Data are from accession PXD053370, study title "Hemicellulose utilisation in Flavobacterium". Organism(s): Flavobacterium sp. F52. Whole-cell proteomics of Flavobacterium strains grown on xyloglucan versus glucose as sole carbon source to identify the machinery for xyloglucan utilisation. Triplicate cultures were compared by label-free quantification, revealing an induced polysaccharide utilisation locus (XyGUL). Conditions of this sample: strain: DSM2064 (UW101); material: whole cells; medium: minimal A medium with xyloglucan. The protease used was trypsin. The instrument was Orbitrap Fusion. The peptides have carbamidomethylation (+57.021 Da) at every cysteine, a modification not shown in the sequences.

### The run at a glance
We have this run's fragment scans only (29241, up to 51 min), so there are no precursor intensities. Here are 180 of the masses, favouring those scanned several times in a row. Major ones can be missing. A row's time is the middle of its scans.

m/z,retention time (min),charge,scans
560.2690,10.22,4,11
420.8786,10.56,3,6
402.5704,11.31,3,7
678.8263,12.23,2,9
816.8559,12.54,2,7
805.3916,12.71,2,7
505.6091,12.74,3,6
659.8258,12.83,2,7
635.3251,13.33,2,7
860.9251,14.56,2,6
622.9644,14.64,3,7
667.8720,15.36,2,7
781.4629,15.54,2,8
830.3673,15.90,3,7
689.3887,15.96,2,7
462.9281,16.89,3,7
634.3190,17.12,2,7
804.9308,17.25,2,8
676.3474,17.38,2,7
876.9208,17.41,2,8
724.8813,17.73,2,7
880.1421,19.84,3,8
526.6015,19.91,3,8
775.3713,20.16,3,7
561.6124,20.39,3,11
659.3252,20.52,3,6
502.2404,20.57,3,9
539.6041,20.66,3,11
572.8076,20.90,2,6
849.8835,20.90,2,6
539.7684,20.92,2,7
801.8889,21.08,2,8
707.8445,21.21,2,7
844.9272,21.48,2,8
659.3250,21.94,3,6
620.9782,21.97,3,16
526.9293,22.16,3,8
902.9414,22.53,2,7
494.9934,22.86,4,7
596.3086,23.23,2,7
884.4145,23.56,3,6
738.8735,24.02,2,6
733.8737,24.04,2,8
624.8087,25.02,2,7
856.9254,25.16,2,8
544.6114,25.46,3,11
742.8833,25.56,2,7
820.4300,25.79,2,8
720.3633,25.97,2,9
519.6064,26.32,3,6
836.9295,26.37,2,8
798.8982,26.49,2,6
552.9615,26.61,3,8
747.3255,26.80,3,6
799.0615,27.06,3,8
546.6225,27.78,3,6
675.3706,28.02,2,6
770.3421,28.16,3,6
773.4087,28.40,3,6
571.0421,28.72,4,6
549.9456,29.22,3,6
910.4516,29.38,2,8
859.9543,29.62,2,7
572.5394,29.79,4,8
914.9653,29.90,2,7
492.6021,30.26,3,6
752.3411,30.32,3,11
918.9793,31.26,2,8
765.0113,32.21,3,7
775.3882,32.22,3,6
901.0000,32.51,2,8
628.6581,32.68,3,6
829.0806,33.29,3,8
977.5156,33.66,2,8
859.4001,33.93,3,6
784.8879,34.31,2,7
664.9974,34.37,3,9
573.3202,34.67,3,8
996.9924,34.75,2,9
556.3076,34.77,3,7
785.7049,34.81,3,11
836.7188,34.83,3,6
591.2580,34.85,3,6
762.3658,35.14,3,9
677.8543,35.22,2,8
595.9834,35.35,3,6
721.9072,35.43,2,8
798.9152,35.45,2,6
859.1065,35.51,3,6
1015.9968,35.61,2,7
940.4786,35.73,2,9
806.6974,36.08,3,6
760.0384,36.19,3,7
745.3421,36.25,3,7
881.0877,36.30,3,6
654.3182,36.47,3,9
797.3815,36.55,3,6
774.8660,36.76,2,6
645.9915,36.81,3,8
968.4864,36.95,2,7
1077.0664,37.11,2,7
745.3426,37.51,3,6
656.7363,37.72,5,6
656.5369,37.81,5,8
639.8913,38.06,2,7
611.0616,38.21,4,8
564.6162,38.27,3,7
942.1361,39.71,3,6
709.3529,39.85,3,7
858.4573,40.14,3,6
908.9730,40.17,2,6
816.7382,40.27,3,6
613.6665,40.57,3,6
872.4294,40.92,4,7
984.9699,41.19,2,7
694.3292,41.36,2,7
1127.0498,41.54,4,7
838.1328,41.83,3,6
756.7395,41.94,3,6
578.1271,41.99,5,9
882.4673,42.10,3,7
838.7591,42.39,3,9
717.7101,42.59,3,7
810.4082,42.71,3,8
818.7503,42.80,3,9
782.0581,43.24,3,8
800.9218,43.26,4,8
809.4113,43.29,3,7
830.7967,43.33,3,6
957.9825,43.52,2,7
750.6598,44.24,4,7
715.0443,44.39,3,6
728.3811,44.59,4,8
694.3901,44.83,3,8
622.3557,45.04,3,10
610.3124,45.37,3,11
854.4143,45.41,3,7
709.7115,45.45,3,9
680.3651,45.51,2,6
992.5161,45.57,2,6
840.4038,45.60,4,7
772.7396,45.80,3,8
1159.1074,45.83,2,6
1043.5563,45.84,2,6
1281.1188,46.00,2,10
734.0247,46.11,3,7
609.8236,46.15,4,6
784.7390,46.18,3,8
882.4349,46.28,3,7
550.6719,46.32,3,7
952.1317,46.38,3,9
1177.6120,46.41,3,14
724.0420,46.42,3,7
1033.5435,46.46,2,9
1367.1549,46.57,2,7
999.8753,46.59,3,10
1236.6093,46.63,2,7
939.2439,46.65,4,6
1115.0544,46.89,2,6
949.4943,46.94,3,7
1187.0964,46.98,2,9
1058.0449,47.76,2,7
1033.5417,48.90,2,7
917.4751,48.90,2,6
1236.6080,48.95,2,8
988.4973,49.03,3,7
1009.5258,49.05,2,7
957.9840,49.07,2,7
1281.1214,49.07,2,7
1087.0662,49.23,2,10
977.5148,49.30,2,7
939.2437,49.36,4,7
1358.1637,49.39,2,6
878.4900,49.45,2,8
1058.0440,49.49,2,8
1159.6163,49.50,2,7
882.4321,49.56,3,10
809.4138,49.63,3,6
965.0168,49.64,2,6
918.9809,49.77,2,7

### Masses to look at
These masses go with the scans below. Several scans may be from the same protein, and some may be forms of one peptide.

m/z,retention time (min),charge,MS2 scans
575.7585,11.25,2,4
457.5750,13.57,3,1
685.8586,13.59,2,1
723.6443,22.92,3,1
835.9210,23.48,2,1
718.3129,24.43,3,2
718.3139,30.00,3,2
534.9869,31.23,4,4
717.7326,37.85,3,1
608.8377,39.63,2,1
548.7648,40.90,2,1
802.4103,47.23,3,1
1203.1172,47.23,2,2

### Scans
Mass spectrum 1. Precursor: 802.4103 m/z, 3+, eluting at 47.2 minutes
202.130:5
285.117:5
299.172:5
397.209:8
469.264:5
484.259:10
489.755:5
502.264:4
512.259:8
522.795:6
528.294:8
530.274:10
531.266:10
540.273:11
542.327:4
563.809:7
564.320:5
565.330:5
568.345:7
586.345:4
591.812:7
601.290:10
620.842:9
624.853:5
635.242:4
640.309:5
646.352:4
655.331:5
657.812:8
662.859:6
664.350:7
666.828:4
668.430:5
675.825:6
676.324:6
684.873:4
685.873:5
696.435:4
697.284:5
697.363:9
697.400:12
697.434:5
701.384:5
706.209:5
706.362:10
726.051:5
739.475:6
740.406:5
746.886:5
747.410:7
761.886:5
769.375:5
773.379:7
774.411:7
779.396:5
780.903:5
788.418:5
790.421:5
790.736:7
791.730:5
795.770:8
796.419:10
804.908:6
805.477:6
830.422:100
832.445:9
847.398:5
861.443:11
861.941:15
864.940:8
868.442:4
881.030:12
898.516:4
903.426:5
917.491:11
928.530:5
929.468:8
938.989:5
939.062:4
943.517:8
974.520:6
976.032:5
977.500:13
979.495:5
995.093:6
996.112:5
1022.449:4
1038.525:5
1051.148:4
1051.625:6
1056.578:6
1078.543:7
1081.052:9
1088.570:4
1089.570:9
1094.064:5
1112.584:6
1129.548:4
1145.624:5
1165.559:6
ID: EVMGILADLLANSTFPENELTK
Estimated confidence: highly likely
Other possibilities: nothing close
Fragment annotation: 830.422 [y7]; 977.500 [y8]; 1078.543 [y9]; 1165.559 [y10]; 640.309 [y11^2+]; 675.825 [y12^2+]; 530.274 [b5]; 531.266 [y9-NH3^2+]; 666.828 [y12-H2O^2+]; 929.468 [y17-H2O^2+]; 512.259 [b5-H2O]; 502.264 [a5]; 796.419 [precursor-H2O^3+]; 299.172 [internal LAN]; 676.324 [y12^2+ 13C]

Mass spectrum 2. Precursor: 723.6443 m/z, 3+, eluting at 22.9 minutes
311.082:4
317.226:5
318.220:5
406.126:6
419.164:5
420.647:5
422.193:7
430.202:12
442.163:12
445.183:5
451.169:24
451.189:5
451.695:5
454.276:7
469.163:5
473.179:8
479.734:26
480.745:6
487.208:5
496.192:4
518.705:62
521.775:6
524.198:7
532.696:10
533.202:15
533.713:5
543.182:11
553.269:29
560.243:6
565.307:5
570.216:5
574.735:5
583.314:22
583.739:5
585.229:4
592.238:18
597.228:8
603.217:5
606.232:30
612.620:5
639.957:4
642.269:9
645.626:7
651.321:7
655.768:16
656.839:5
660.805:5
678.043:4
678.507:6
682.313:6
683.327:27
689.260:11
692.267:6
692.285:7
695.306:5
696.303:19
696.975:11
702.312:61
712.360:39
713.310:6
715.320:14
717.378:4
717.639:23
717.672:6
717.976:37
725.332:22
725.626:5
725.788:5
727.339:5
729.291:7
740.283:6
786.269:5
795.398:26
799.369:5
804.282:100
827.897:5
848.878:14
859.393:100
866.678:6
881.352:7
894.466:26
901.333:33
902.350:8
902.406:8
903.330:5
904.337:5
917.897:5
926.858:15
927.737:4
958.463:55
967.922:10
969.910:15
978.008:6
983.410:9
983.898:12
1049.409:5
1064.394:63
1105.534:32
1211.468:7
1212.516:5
ID: SM[+15.9949]THTDDPYFVM[+15.9949]EEHLGK
Estimated confidence: almost certain
Other possibilities: nothing close
Fragment annotation: 454.276 [y4]; 583.314 [y5]; 712.360 [y6]; 859.393 [y7]; 430.202 [y7^2+]; 958.463 [y8]; 479.734 [y8^2+]; 1105.534 [y9]; 553.269 [y9^2+]; 683.327 [y11^2+]; 848.878 [y14^2+]; 967.922 [y16^2+]; 645.626 [y16^3+]; 473.179 [b4]; 689.260 [b6]; 804.282 [b7]; 901.333 [b8]; 451.169 [b8^2+]; 1064.394 [b9]; 532.696 [b9^2+]; 1211.468 [b10]; 606.232 [b10^2+]; 655.768 [b11^2+]; 729.291 [b12^2+]; 926.858 [b15^2+]; 983.410 [b16^2+]; 565.307 [y5-H2O]; 795.398 [y7-CH4SO]; 894.466 [y8-CH4SO]; 740.283 [b7-CH4SO]; 786.269 [b7-H2O]; 442.163 [b8-H2O^2+]; 597.228 [b10-H2O^2+]; 445.183 [a4]; 702.312 [precursor-CH4SO^3+]; 717.639 [precursor-H2O^3+]; 717.976 [precursor-NH3^3+]; 406.126 [internal M[+15.9949]EE]; 469.163 [internal HTDD]; 543.182 [internal M[+15.9949]EEH]

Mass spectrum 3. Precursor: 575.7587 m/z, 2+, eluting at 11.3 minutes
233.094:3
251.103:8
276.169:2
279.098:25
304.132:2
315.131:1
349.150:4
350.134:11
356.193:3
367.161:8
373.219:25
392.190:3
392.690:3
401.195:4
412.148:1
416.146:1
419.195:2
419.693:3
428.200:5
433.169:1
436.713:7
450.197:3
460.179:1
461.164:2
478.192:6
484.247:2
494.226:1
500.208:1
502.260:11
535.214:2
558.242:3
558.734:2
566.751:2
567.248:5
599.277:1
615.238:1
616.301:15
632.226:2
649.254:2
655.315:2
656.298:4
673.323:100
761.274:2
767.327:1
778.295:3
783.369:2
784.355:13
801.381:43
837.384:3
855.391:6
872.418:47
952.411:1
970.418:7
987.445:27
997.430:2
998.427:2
ID: YDAQGNEPTR
Estimated confidence: almost certain
Other possibilities: nothing close
Fragment annotation: 276.169 [y2]; 373.219 [y3]; 502.260 [y4]; 616.301 [y5]; 673.323 [y6]; 801.381 [y7]; 401.195 [y7^2+]; 872.418 [y8]; 436.713 [y8^2+]; 987.445 [y9]; 494.226 [y9^2+]; 279.098 [b2]; 350.134 [b3]; 478.192 [b4]; 535.214 [b5]; 649.254 [b6]; 778.295 [b7]; 356.193 [y3-NH3]; 484.247 [y4-H2O]; 599.277 [y5-NH3]; 655.315 [y6-H2O]; 656.298 [y6-NH3]; 783.369 [y7-H2O]; 784.355 [y7-NH3]; 392.190 [y7-H2O^2+]; 855.391 [y8-NH3]; 428.200 [y8-NH3^2+]; 970.418 [y9-NH3]; 460.179 [b4-H2O]; 461.164 [b4-NH3]; 632.226 [b6-NH3]; 761.274 [b7-NH3]; 251.103 [a2]; 450.197 [a4]; 566.751 [precursor-H2O^2+]; 567.248 [precursor-NH3^2+]; 315.131 [internal DAQ]

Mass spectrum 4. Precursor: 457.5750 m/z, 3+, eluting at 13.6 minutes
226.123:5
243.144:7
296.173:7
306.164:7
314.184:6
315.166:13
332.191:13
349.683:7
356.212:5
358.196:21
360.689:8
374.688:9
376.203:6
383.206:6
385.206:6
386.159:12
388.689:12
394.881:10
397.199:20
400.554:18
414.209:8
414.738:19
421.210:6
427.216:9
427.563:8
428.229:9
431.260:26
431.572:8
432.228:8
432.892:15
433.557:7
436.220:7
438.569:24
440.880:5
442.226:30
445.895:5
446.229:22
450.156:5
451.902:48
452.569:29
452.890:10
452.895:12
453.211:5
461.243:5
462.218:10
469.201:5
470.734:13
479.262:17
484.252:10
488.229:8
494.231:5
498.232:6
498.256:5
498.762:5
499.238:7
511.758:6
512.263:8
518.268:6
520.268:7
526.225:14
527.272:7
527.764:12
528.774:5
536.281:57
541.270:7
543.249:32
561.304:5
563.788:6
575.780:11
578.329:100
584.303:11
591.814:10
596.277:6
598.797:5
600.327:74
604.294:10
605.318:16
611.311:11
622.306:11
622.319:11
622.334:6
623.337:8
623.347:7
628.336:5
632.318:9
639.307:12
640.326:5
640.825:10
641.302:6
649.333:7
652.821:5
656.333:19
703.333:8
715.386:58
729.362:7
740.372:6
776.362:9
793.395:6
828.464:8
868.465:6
ID: GNKNEIHFVQGK
Estimated confidence: almost certain
Other possibilities: nothing close
Fragment annotation: 332.191 [y3]; 431.260 [y4]; 578.329 [y5]; 715.386 [y6]; 358.196 [y6^2+]; 828.464 [y7]; 414.738 [y7^2+]; 479.262 [y8^2+]; 536.281 [y9^2+]; 600.327 [y10^2+]; 400.554 [y10^3+]; 438.569 [y11^3+]; 414.209 [b4]; 543.249 [b5]; 656.333 [b6]; 793.395 [b7]; 397.199 [b7^2+]; 470.734 [b8^2+]; 520.268 [b9^2+]; 315.166 [y3-NH3]; 561.304 [y5-NH3]; 349.683 [y6-NH3^2+]; 527.272 [y9-H2O^2+]; 527.764 [y9-NH3^2+]; 591.814 [y10-NH3^2+]; 526.225 [b5-NH3]; 639.307 [b6-NH3]; 776.362 [b7-NH3]; 388.689 [b7-NH3^2+]; 462.218 [b8-NH3^2+]; 511.758 [b9-NH3^2+]; 575.780 [b10-NH3^2+]; 604.294 [b11-NH3^2+]; 628.336 [a6]; 451.902 [precursor-NH3^3+]; 243.144 [internal NK]; 494.231 [internal NEIH]; 512.263 [internal HFVQ]

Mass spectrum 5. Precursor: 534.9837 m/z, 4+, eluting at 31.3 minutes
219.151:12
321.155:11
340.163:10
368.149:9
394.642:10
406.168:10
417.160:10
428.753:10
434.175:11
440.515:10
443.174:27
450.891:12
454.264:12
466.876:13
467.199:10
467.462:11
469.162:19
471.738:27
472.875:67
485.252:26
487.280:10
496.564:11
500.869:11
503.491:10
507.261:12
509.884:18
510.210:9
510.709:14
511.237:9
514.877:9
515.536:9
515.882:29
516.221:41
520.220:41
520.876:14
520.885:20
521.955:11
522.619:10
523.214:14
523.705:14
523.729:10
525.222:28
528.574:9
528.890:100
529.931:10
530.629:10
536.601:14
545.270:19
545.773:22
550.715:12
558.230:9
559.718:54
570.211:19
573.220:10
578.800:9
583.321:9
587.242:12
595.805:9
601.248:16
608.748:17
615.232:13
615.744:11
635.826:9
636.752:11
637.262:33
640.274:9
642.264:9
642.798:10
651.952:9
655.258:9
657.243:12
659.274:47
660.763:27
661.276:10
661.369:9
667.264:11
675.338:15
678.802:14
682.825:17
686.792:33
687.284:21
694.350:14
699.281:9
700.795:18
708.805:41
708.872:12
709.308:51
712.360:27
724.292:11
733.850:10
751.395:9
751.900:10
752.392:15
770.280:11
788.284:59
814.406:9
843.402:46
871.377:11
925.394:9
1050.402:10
ID: SMTHTDDPYFVMEEHLGK
Estimated confidence: highly likely
Other possibilities: nothing close
Fragment annotation: 583.321 [y5]; 712.360 [y6]; 843.402 [y7]; 471.738 [y8^2+]; 545.270 [y9^2+]; 675.338 [y11^2+]; 558.230 [b5]; 788.284 [b7]; 394.642 [b7^2+]; 443.174 [b8^2+]; 694.350 [y6-H2O]; 655.258 [b6-H2O]; 770.280 [b7-H2O]; 434.175 [b8-H2O^2+]; 545.773 [y9^2+ 13C]

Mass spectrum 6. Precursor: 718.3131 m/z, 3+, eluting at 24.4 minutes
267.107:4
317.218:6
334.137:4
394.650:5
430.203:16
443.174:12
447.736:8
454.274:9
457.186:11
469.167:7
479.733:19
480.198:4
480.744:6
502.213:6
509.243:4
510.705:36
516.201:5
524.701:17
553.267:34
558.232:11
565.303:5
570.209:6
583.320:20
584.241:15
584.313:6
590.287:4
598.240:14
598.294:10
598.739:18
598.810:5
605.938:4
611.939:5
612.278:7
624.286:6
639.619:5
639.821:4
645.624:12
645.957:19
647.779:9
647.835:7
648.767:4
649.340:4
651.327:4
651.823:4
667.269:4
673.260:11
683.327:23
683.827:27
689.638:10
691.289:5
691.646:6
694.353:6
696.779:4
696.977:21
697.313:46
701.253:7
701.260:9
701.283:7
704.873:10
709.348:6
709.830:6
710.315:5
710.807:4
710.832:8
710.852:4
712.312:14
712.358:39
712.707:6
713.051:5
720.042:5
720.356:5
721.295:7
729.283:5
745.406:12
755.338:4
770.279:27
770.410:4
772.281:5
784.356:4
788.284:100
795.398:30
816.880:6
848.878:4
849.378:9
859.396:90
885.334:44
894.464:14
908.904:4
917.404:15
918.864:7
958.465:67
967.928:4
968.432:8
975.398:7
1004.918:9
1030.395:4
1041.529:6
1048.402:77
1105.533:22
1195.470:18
Compared with scan 2, this peptide measures about 15.99 Da lighter. Shared peaks include scan 2's y8, y8^2+, y9, y9^2+, y11^2+, y14^2+, y16^2+ and y16^3+. Shifted by that mass, divided by the ion's charge: scan 2's b4 to 457.186, b6 to 673.260, b7 to 788.284, b8 to 885.334, b8^2+ to 443.174.
ID: SMTHTDDPYFVM[+15.9949]EEHLGK
Estimated confidence: almost certain
Other possibilities: nothing close
Fragment annotation: 317.218 [y3]; 454.274 [y4]; 583.320 [y5]; 712.358 [y6]; 859.396 [y7]; 430.203 [y7^2+]; 958.465 [y8]; 479.733 [y8^2+]; 1105.533 [y9]; 553.267 [y9^2+]; 683.327 [y11^2+]; 848.878 [y14^2+]; 917.404 [y15^2+]; 611.939 [y15^3+]; 967.928 [y16^2+]; 645.624 [y16^3+]; 457.186 [b4]; 558.232 [b5]; 673.260 [b6]; 788.284 [b7]; 394.650 [b7^2+]; 885.334 [b8]; 443.174 [b8^2+]; 1048.402 [b9]; 524.701 [b9^2+]; 1195.470 [b10]; 598.240 [b10^2+]; 647.779 [b11^2+]; 721.295 [b12^2+]; 918.864 [b15^2+]; 975.398 [b16^2+]; 565.303 [y5-H2O]; 694.353 [y6-H2O]; 795.398 [y7-CH4SO]; 894.464 [y8-CH4SO]; 447.736 [y8-CH4SO^2+]; 1041.529 [y9-CH4SO]; 651.327 [y11-CH4SO^2+]; 816.880 [y14-CH4SO^2+]; 908.904 [y15-NH3^2+]; 770.279 [b7-H2O]; 1030.395 [b9-H2O]; 696.977 [precursor-CH4SO^3+]; 712.312 [precursor-H2O^3+]; 267.107 [internal EH]; 469.167 [internal HTDD]; 598.739 [b10^2+ 13C]; 612.278 [y15^3+ 13C]; 645.957 [y16^3+ 13C]; 651.823 [y11-CH4SO^2+ 13C]; 683.827 [y11^2+ 13C]; 697.313 [precursor-CH4SO^3+ 13C]; 849.378 [y14^2+ 13C]; 968.432 [y16^2+ 13C]

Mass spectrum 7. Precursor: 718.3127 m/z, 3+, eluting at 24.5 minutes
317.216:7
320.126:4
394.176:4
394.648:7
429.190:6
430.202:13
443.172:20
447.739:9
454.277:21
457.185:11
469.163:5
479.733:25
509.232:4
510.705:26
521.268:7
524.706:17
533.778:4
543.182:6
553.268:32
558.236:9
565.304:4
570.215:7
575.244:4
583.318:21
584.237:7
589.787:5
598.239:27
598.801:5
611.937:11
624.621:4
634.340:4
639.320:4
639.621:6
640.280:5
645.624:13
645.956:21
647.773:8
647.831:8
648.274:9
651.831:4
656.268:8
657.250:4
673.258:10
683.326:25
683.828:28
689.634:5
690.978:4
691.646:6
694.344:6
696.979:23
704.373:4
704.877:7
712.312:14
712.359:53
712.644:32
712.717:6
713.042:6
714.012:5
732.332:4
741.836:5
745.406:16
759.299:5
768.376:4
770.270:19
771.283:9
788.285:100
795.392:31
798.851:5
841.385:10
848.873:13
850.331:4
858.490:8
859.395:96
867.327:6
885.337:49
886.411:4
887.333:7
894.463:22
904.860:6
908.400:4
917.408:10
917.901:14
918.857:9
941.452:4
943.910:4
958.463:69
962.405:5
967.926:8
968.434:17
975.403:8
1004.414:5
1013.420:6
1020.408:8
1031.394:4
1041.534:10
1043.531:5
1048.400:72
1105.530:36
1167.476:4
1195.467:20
The same precursor as scan 6 and at about the same time. Shared peaks include scan 6's y9, y9^2+, y11^2+, y14^2+, y15^2+, y15^3+, y16^2+ and y16^3+.
ID: SMTHTDDPYFVM[+15.9949]EEHLGK
Estimated confidence: almost certain
Other possibilities: nothing close
Fragment annotation: 317.216 [y3]; 454.277 [y4]; 583.318 [y5]; 712.359 [y6]; 859.395 [y7]; 430.202 [y7^2+]; 958.463 [y8]; 479.733 [y8^2+]; 1105.530 [y9]; 553.268 [y9^2+]; 683.326 [y11^2+]; 848.873 [y14^2+]; 917.408 [y15^2+]; 611.937 [y15^3+]; 967.926 [y16^2+]; 645.624 [y16^3+]; 320.126 [b3]; 457.185 [b4]; 558.236 [b5]; 673.258 [b6]; 788.285 [b7]; 394.648 [b7^2+]; 885.337 [b8]; 443.172 [b8^2+]; 1048.400 [b9]; 524.706 [b9^2+]; 1195.467 [b10]; 598.239 [b10^2+]; 647.773 [b11^2+]; 850.331 [b14^2+]; 918.857 [b15^2+]; 975.403 [b16^2+]; 565.304 [y5-H2O]; 694.344 [y6-H2O]; 795.392 [y7-CH4SO]; 841.385 [y7-H2O]; 894.463 [y8-CH4SO]; 447.739 [y8-CH4SO^2+]; 1041.534 [y9-CH4SO]; 521.268 [y9-CH4SO^2+]; 732.332 [y12-NH3^2+]; 908.400 [y15-H2O^2+]; 770.270 [b7-H2O]; 867.327 [b8-H2O]; 429.190 [a4]; 1020.408 [a9]; 1167.476 [a10]; 696.979 [precursor-CH4SO^3+]; 712.312 [precursor-H2O^3+]; 712.644 [precursor-NH3^3+]; 394.176 [internal FVM[+15.9949]]; 469.163 [internal HTDD]; 509.232 [internal EEHL]; 543.182 [internal M[+15.9949]EEH]; 645.956 [y16^3+ 13C]; 648.274 [b11^2+ 13C]; 683.828 [y11^2+ 13C]; 917.901 [y15^2+ 13C]; 968.434 [y16^2+ 13C]

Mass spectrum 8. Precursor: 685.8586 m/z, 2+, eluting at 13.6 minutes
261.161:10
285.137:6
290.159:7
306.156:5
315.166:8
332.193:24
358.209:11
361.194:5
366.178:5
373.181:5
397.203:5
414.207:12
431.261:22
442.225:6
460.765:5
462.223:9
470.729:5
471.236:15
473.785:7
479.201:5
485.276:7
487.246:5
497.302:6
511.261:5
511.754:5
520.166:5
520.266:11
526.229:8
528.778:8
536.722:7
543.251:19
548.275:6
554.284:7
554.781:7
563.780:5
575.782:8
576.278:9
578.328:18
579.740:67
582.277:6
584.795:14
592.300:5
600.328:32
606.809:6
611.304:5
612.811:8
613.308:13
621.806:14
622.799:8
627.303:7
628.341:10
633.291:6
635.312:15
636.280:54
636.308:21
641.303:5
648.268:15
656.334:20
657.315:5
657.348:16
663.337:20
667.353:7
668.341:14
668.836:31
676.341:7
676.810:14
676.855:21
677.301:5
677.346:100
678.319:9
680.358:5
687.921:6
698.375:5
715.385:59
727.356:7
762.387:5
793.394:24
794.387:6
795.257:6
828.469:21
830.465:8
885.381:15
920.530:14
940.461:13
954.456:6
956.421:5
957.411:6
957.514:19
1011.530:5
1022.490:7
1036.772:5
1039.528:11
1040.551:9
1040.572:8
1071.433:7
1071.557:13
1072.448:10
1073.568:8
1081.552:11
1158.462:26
The same neutral mass as scan 4, at another charge and at about the same time. The peaks in common include scan 4's b8^2+, b9^2+, y3, y4, y5, y6, y7 and y10^2+.
ID: GNKNEIHFVQGK
Estimated confidence: almost certain
Other possibilities: nothing close
Fragment annotation: 332.193 [y3]; 431.261 [y4]; 578.328 [y5]; 715.385 [y6]; 828.469 [y7]; 957.514 [y8]; 1071.557 [y9]; 600.328 [y10^2+]; 657.348 [y11^2+]; 414.207 [b4]; 543.251 [b5]; 656.334 [b6]; 793.394 [b7]; 397.203 [b7^2+]; 940.461 [b8]; 470.729 [b8^2+]; 1039.528 [b9]; 520.266 [b9^2+]; 612.811 [b11^2+]; 315.166 [y3-NH3]; 526.229 [b5-NH3]; 462.223 [b8-NH3^2+]; 1022.490 [b9-NH3]; 511.261 [b9-H2O^2+]; 511.754 [b9-NH3^2+]; 575.782 [b10-NH3^2+]; 628.341 [a6]; 1011.530 [a9]; 676.855 [precursor-H2O^2+]; 677.346 [precursor-NH3^2+]; 576.278 [b10-NH3^2+ 13C]

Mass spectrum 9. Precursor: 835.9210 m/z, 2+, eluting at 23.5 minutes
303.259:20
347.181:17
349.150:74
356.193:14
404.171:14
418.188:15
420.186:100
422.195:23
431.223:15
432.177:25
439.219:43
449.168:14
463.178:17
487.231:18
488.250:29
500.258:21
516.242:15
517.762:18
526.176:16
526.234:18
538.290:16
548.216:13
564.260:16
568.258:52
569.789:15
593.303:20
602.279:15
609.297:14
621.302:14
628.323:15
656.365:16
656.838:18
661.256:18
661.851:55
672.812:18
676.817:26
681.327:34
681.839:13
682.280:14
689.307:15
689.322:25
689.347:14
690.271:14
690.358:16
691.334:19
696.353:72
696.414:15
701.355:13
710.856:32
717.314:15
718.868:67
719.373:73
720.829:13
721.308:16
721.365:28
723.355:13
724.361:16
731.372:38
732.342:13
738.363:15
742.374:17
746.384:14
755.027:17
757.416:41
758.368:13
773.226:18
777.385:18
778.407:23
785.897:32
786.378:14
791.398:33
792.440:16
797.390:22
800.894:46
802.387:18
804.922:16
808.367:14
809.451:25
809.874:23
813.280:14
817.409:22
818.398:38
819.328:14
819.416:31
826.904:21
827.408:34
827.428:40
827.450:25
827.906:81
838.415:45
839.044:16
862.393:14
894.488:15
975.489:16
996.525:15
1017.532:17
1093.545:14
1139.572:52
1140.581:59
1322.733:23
ID: AYNALSNQLKEEYK
Estimated confidence: almost certain
Other possibilities: nothing close
Fragment annotation: 439.219 [y3]; 568.258 [y4]; 696.353 [y5]; 809.451 [y6]; 569.789 [y9^2+]; 661.851 [y11^2+]; 718.868 [y12^2+]; 349.150 [b3]; 420.186 [b4]; 862.393 [b8]; 975.489 [b9]; 681.327 [b12^2+]; 422.195 [y3-NH3]; 517.762 [y8-NH3^2+]; 791.398 [y13-H2O^2+]; 516.242 [b5-NH3]; 717.314 [b7-NH3]; 672.812 [b12-NH3^2+]; 826.904 [precursor-H2O^2+]; 827.408 [precursor-NH3^2+]; 356.193 [internal NQL]; 719.373 [y12^2+ 13C]

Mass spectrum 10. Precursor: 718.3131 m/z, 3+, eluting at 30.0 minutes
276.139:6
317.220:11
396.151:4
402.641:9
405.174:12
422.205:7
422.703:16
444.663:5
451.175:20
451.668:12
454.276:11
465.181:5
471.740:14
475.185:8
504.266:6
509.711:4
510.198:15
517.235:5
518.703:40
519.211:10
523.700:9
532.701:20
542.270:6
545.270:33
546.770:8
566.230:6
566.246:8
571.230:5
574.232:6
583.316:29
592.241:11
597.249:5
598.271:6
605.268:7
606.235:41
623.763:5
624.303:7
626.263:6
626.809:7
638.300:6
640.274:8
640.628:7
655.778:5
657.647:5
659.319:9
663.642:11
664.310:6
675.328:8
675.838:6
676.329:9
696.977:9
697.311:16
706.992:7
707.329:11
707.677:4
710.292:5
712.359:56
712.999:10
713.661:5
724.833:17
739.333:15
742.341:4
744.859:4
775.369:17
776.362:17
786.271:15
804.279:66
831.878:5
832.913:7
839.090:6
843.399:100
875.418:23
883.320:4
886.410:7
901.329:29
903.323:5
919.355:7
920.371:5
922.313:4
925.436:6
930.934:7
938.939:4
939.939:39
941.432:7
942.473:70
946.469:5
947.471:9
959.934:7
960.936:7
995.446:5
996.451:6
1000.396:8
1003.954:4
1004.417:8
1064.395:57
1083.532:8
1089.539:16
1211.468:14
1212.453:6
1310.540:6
The same precursor as scan 6, but 6 min later. A modification may sit on another residue here, which would move the fragments between the two sites. The peaks in common include that scan's y3, y4, y5 and y6.
ID: SM[+15.9949]THTDDPYFVMEEHLGK
Estimated confidence: almost certain
Other possibilities: nothing close
Fragment annotation: 317.220 [y3]; 454.276 [y4]; 583.316 [y5]; 712.359 [y6]; 843.399 [y7]; 422.205 [y7^2+]; 942.473 [y8]; 471.740 [y8^2+]; 1089.539 [y9]; 545.270 [y9^2+]; 626.809 [y10^2+]; 675.328 [y11^2+]; 959.934 [y16^2+]; 574.232 [b5]; 804.279 [b7]; 402.641 [b7^2+]; 901.329 [b8]; 451.175 [b8^2+]; 1064.395 [b9]; 532.701 [b9^2+]; 1211.468 [b10]; 606.235 [b10^2+]; 1310.540 [b11]; 655.778 [b11^2+]; 925.436 [y8-NH3]; 831.878 [y14-H2O^2+]; 786.271 [b7-H2O]; 883.320 [b8-H2O]; 1000.396 [b9-CH4SO]; 523.700 [b9-H2O^2+]; 696.977 [precursor-CH4SO^3+]; 396.151 [internal EEH]; 638.300 [internal PYFVM]; 697.311 [precursor-CH4SO^3+ 13C]

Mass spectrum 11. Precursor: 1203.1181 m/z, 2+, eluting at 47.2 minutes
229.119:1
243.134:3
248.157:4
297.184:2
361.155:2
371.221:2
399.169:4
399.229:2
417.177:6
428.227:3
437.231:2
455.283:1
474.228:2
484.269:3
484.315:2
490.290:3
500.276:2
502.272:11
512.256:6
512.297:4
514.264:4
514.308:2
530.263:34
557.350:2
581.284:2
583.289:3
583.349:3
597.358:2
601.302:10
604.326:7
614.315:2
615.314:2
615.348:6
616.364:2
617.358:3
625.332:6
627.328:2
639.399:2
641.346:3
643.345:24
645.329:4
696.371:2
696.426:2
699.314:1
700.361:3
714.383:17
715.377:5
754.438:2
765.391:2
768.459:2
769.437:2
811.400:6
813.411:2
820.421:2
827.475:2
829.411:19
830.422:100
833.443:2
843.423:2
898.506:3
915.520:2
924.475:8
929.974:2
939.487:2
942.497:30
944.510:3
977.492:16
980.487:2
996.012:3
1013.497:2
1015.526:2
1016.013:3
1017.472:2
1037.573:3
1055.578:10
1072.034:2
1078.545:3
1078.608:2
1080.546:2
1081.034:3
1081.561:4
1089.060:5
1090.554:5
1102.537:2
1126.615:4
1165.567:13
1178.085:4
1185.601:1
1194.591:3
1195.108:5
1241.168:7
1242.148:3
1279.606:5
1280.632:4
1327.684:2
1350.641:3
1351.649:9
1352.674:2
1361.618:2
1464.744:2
The same neutral mass as scan 1, in a different charge state and at about the same time. Recurring here: that scan's b5, y7, y8, y9 and y10.
ID: EVMGILADLLANSTFPENELTK
Estimated confidence: almost certain
Other possibilities: nothing close
Fragment annotation: 248.157 [y2]; 490.290 [y4]; 604.326 [y5]; 830.422 [y7]; 977.492 [y8]; 1078.545 [y9]; 1165.567 [y10]; 1279.606 [y11]; 1350.641 [y12]; 1089.060 [y20^2+]; 229.119 [b2]; 417.177 [b4]; 530.263 [b5]; 643.345 [b6]; 714.383 [b7]; 829.411 [b8]; 942.497 [b9]; 1055.578 [b10]; 1126.615 [b11]; 1327.684 [b13]; 813.411 [y7-NH3]; 929.974 [y17-NH3^2+]; 1080.546 [y20-NH3^2+]; 399.169 [b4-H2O]; 512.256 [b5-H2O]; 625.332 [b6-H2O]; 696.371 [b7-H2O]; 811.400 [b8-H2O]; 924.475 [b9-H2O]; 1037.573 [b10-H2O]; 502.272 [a5]; 615.348 [a6]; 1194.591 [precursor-NH3^2+]; 243.134 [internal EL]

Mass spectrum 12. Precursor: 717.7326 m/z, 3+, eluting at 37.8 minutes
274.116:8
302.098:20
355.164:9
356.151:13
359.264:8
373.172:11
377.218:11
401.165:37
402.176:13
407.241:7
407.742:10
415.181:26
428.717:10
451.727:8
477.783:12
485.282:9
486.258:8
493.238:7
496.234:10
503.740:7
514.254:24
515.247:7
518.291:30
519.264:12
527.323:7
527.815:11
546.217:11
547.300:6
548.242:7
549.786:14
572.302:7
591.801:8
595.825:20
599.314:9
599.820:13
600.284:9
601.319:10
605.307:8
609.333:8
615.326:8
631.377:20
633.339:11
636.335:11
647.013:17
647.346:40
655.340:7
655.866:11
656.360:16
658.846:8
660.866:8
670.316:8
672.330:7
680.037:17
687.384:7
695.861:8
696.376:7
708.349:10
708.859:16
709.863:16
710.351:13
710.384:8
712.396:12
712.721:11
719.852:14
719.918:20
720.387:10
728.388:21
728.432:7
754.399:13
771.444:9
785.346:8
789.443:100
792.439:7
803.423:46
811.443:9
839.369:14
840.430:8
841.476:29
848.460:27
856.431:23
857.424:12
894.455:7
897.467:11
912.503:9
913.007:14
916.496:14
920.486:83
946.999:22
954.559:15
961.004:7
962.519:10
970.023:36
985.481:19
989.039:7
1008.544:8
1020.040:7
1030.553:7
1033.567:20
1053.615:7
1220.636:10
ID: LVDKGNTILVIEHNMDVIK
Estimated confidence: almost certain
Other possibilities: nothing close
Fragment annotation: 359.264 [y3]; 856.431 [y7]; 428.717 [y7^2+]; 985.481 [y8]; 493.238 [y8^2+]; 549.786 [y9^2+]; 599.314 [y10^2+]; 655.866 [y11^2+]; 712.396 [y12^2+]; 848.460 [y15^2+]; 912.503 [y16^2+]; 970.023 [y17^2+]; 647.013 [y17^3+]; 680.037 [y18^3+]; 728.388 [b7]; 841.476 [b8]; 954.559 [b9]; 477.783 [b9^2+]; 1053.615 [b10]; 527.323 [b10^2+]; 647.346 [y11-NH3^2+]; 754.399 [y13-NH3^2+]; 811.443 [y14-NH3^2+]; 961.004 [y17-H2O^2+]; 609.333 [b6-H2O]; 710.384 [b7-H2O]; 599.820 [y10^2+ 13C]; 913.007 [y16^2+ 13C]
Probable co-eluting peptide: VDGELMASLGNSIK (2+), giving 401.165 [b4]; 518.291 [y5]; 631.377 [y6]; 789.443 [y8]; 920.486 [y9]; 1033.567 [y10]

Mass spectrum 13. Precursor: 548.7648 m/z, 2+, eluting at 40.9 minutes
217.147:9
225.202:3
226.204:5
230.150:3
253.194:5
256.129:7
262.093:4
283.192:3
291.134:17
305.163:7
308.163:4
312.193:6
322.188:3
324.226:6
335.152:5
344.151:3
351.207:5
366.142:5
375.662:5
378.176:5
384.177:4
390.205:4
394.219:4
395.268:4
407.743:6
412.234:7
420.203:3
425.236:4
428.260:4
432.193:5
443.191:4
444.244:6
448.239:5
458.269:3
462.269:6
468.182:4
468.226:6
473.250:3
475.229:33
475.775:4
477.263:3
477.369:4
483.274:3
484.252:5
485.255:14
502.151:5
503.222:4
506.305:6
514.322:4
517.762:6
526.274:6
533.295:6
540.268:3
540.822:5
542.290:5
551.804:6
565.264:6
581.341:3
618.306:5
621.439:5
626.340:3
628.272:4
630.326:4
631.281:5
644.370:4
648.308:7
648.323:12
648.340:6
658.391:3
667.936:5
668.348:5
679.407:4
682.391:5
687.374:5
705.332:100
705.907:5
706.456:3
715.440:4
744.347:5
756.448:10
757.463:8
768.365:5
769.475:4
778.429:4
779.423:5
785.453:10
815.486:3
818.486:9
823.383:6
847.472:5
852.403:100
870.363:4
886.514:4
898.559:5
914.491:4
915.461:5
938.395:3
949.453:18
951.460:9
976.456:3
ID: FPFGYYFR
Estimated confidence: almost certain
Other possibilities: nothing close
Fragment annotation: 322.188 [y2]; 485.255 [y3]; 648.308 [y4]; 705.332 [y5]; 852.403 [y6]; 949.453 [y7]; 475.229 [y7^2+]; 305.163 [y2-NH3]; 468.226 [y3-NH3]; 631.281 [y4-NH3]; 628.272 [internal PFGYY]

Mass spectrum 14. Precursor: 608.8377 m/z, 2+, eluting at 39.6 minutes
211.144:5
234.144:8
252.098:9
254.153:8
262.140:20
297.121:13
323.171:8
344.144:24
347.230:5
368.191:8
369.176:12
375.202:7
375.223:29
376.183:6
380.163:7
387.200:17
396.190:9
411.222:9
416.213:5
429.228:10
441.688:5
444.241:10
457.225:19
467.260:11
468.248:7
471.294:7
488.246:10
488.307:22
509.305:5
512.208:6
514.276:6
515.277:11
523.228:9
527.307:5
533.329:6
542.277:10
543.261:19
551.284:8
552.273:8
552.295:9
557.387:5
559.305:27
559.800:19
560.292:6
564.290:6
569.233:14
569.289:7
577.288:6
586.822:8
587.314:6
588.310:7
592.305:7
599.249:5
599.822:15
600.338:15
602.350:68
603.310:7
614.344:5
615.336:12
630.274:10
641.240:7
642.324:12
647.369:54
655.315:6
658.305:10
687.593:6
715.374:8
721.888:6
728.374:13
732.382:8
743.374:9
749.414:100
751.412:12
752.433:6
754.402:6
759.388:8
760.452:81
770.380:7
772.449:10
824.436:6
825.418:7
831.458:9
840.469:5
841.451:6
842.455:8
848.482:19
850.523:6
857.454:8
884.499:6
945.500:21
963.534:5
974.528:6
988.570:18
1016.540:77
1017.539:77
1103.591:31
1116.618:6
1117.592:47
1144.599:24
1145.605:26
ID: IDDILNSVLSK
Estimated confidence: highly likely
Other possibilities: nothing close
Fragment annotation: 234.144 [y2]; 347.230 [y3]; 533.329 [y5]; 647.369 [y6]; 760.452 [y7]; 988.570 [y9]; 1103.591 [y10]; 552.295 [y10^2+]; 344.144 [b3]; 457.225 [b4]

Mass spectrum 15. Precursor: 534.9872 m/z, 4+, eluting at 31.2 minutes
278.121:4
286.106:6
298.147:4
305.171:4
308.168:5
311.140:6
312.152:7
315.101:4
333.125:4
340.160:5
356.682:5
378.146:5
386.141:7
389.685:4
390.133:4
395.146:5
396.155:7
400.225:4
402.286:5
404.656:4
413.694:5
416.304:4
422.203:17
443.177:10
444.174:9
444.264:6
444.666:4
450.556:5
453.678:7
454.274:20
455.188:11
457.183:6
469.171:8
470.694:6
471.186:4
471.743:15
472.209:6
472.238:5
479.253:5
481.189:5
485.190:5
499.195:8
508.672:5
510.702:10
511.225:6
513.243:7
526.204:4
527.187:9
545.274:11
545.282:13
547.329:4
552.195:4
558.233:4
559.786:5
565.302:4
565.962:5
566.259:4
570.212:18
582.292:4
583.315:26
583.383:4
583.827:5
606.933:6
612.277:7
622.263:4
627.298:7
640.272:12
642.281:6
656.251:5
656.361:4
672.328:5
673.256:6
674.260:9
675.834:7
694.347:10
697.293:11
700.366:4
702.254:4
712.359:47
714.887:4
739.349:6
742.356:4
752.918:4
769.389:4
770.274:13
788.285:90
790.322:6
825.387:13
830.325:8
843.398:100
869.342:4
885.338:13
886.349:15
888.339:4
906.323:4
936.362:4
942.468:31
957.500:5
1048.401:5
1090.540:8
Same precursor as scan 5 and at about the same time. The peaks in common include that scan's b5, b7, b8^2+, y5, y6, y7, y8^2+ and y9^2+.
ID: SMTHTDDPYFVMEEHLGK
Estimated confidence: almost certain
Other possibilities: nothing close
Fragment annotation: 454.274 [y4]; 583.315 [y5]; 712.359 [y6]; 356.682 [y6^2+]; 843.398 [y7]; 422.203 [y7^2+]; 942.468 [y8]; 471.743 [y8^2+]; 545.274 [y9^2+]; 450.556 [y11^3+]; 457.183 [b4]; 558.233 [b5]; 673.256 [b6]; 788.285 [b7]; 885.338 [b8]; 443.177 [b8^2+]; 1048.401 [b9]; 565.302 [y5-H2O]; 694.347 [y6-H2O]; 825.387 [y7-H2O]; 413.694 [y7-NH3^2+]; 770.274 [b7-H2O]; 308.168 [internal HLG]; 311.140 [internal YF]; 340.160 [internal THT]; 390.133 [internal MEE]; 455.188 [internal THTD]; 527.187 [internal MEEH]

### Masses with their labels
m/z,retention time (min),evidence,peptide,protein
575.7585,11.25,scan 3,YDAQGNEPTR,-
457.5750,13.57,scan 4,GNKNEIHFVQGK,-
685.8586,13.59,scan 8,GNKNEIHFVQGK,-
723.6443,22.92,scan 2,SM[+15.9949]THTDDPYFVM[+15.9949]EEHLGK,-
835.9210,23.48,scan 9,AYNALSNQLKEEYK,-
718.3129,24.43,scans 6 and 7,SMTHTDDPYFVM[+15.9949]EEHLGK,-
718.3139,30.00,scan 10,SM[+15.9949]THTDDPYFVMEEHLGK,-
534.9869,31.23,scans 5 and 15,SMTHTDDPYFVMEEHLGK,-
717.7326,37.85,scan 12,LVDKGNTILVIEHNMDVIK,UvrABC system protein A (A0A444VX34)
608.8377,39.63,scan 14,IDDILNSVLSK,-
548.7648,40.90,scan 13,FPFGYYFR,-
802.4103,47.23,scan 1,EVMGILADLLANSTFPENELTK,-
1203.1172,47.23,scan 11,EVMGILADLLANSTFPENELTK,-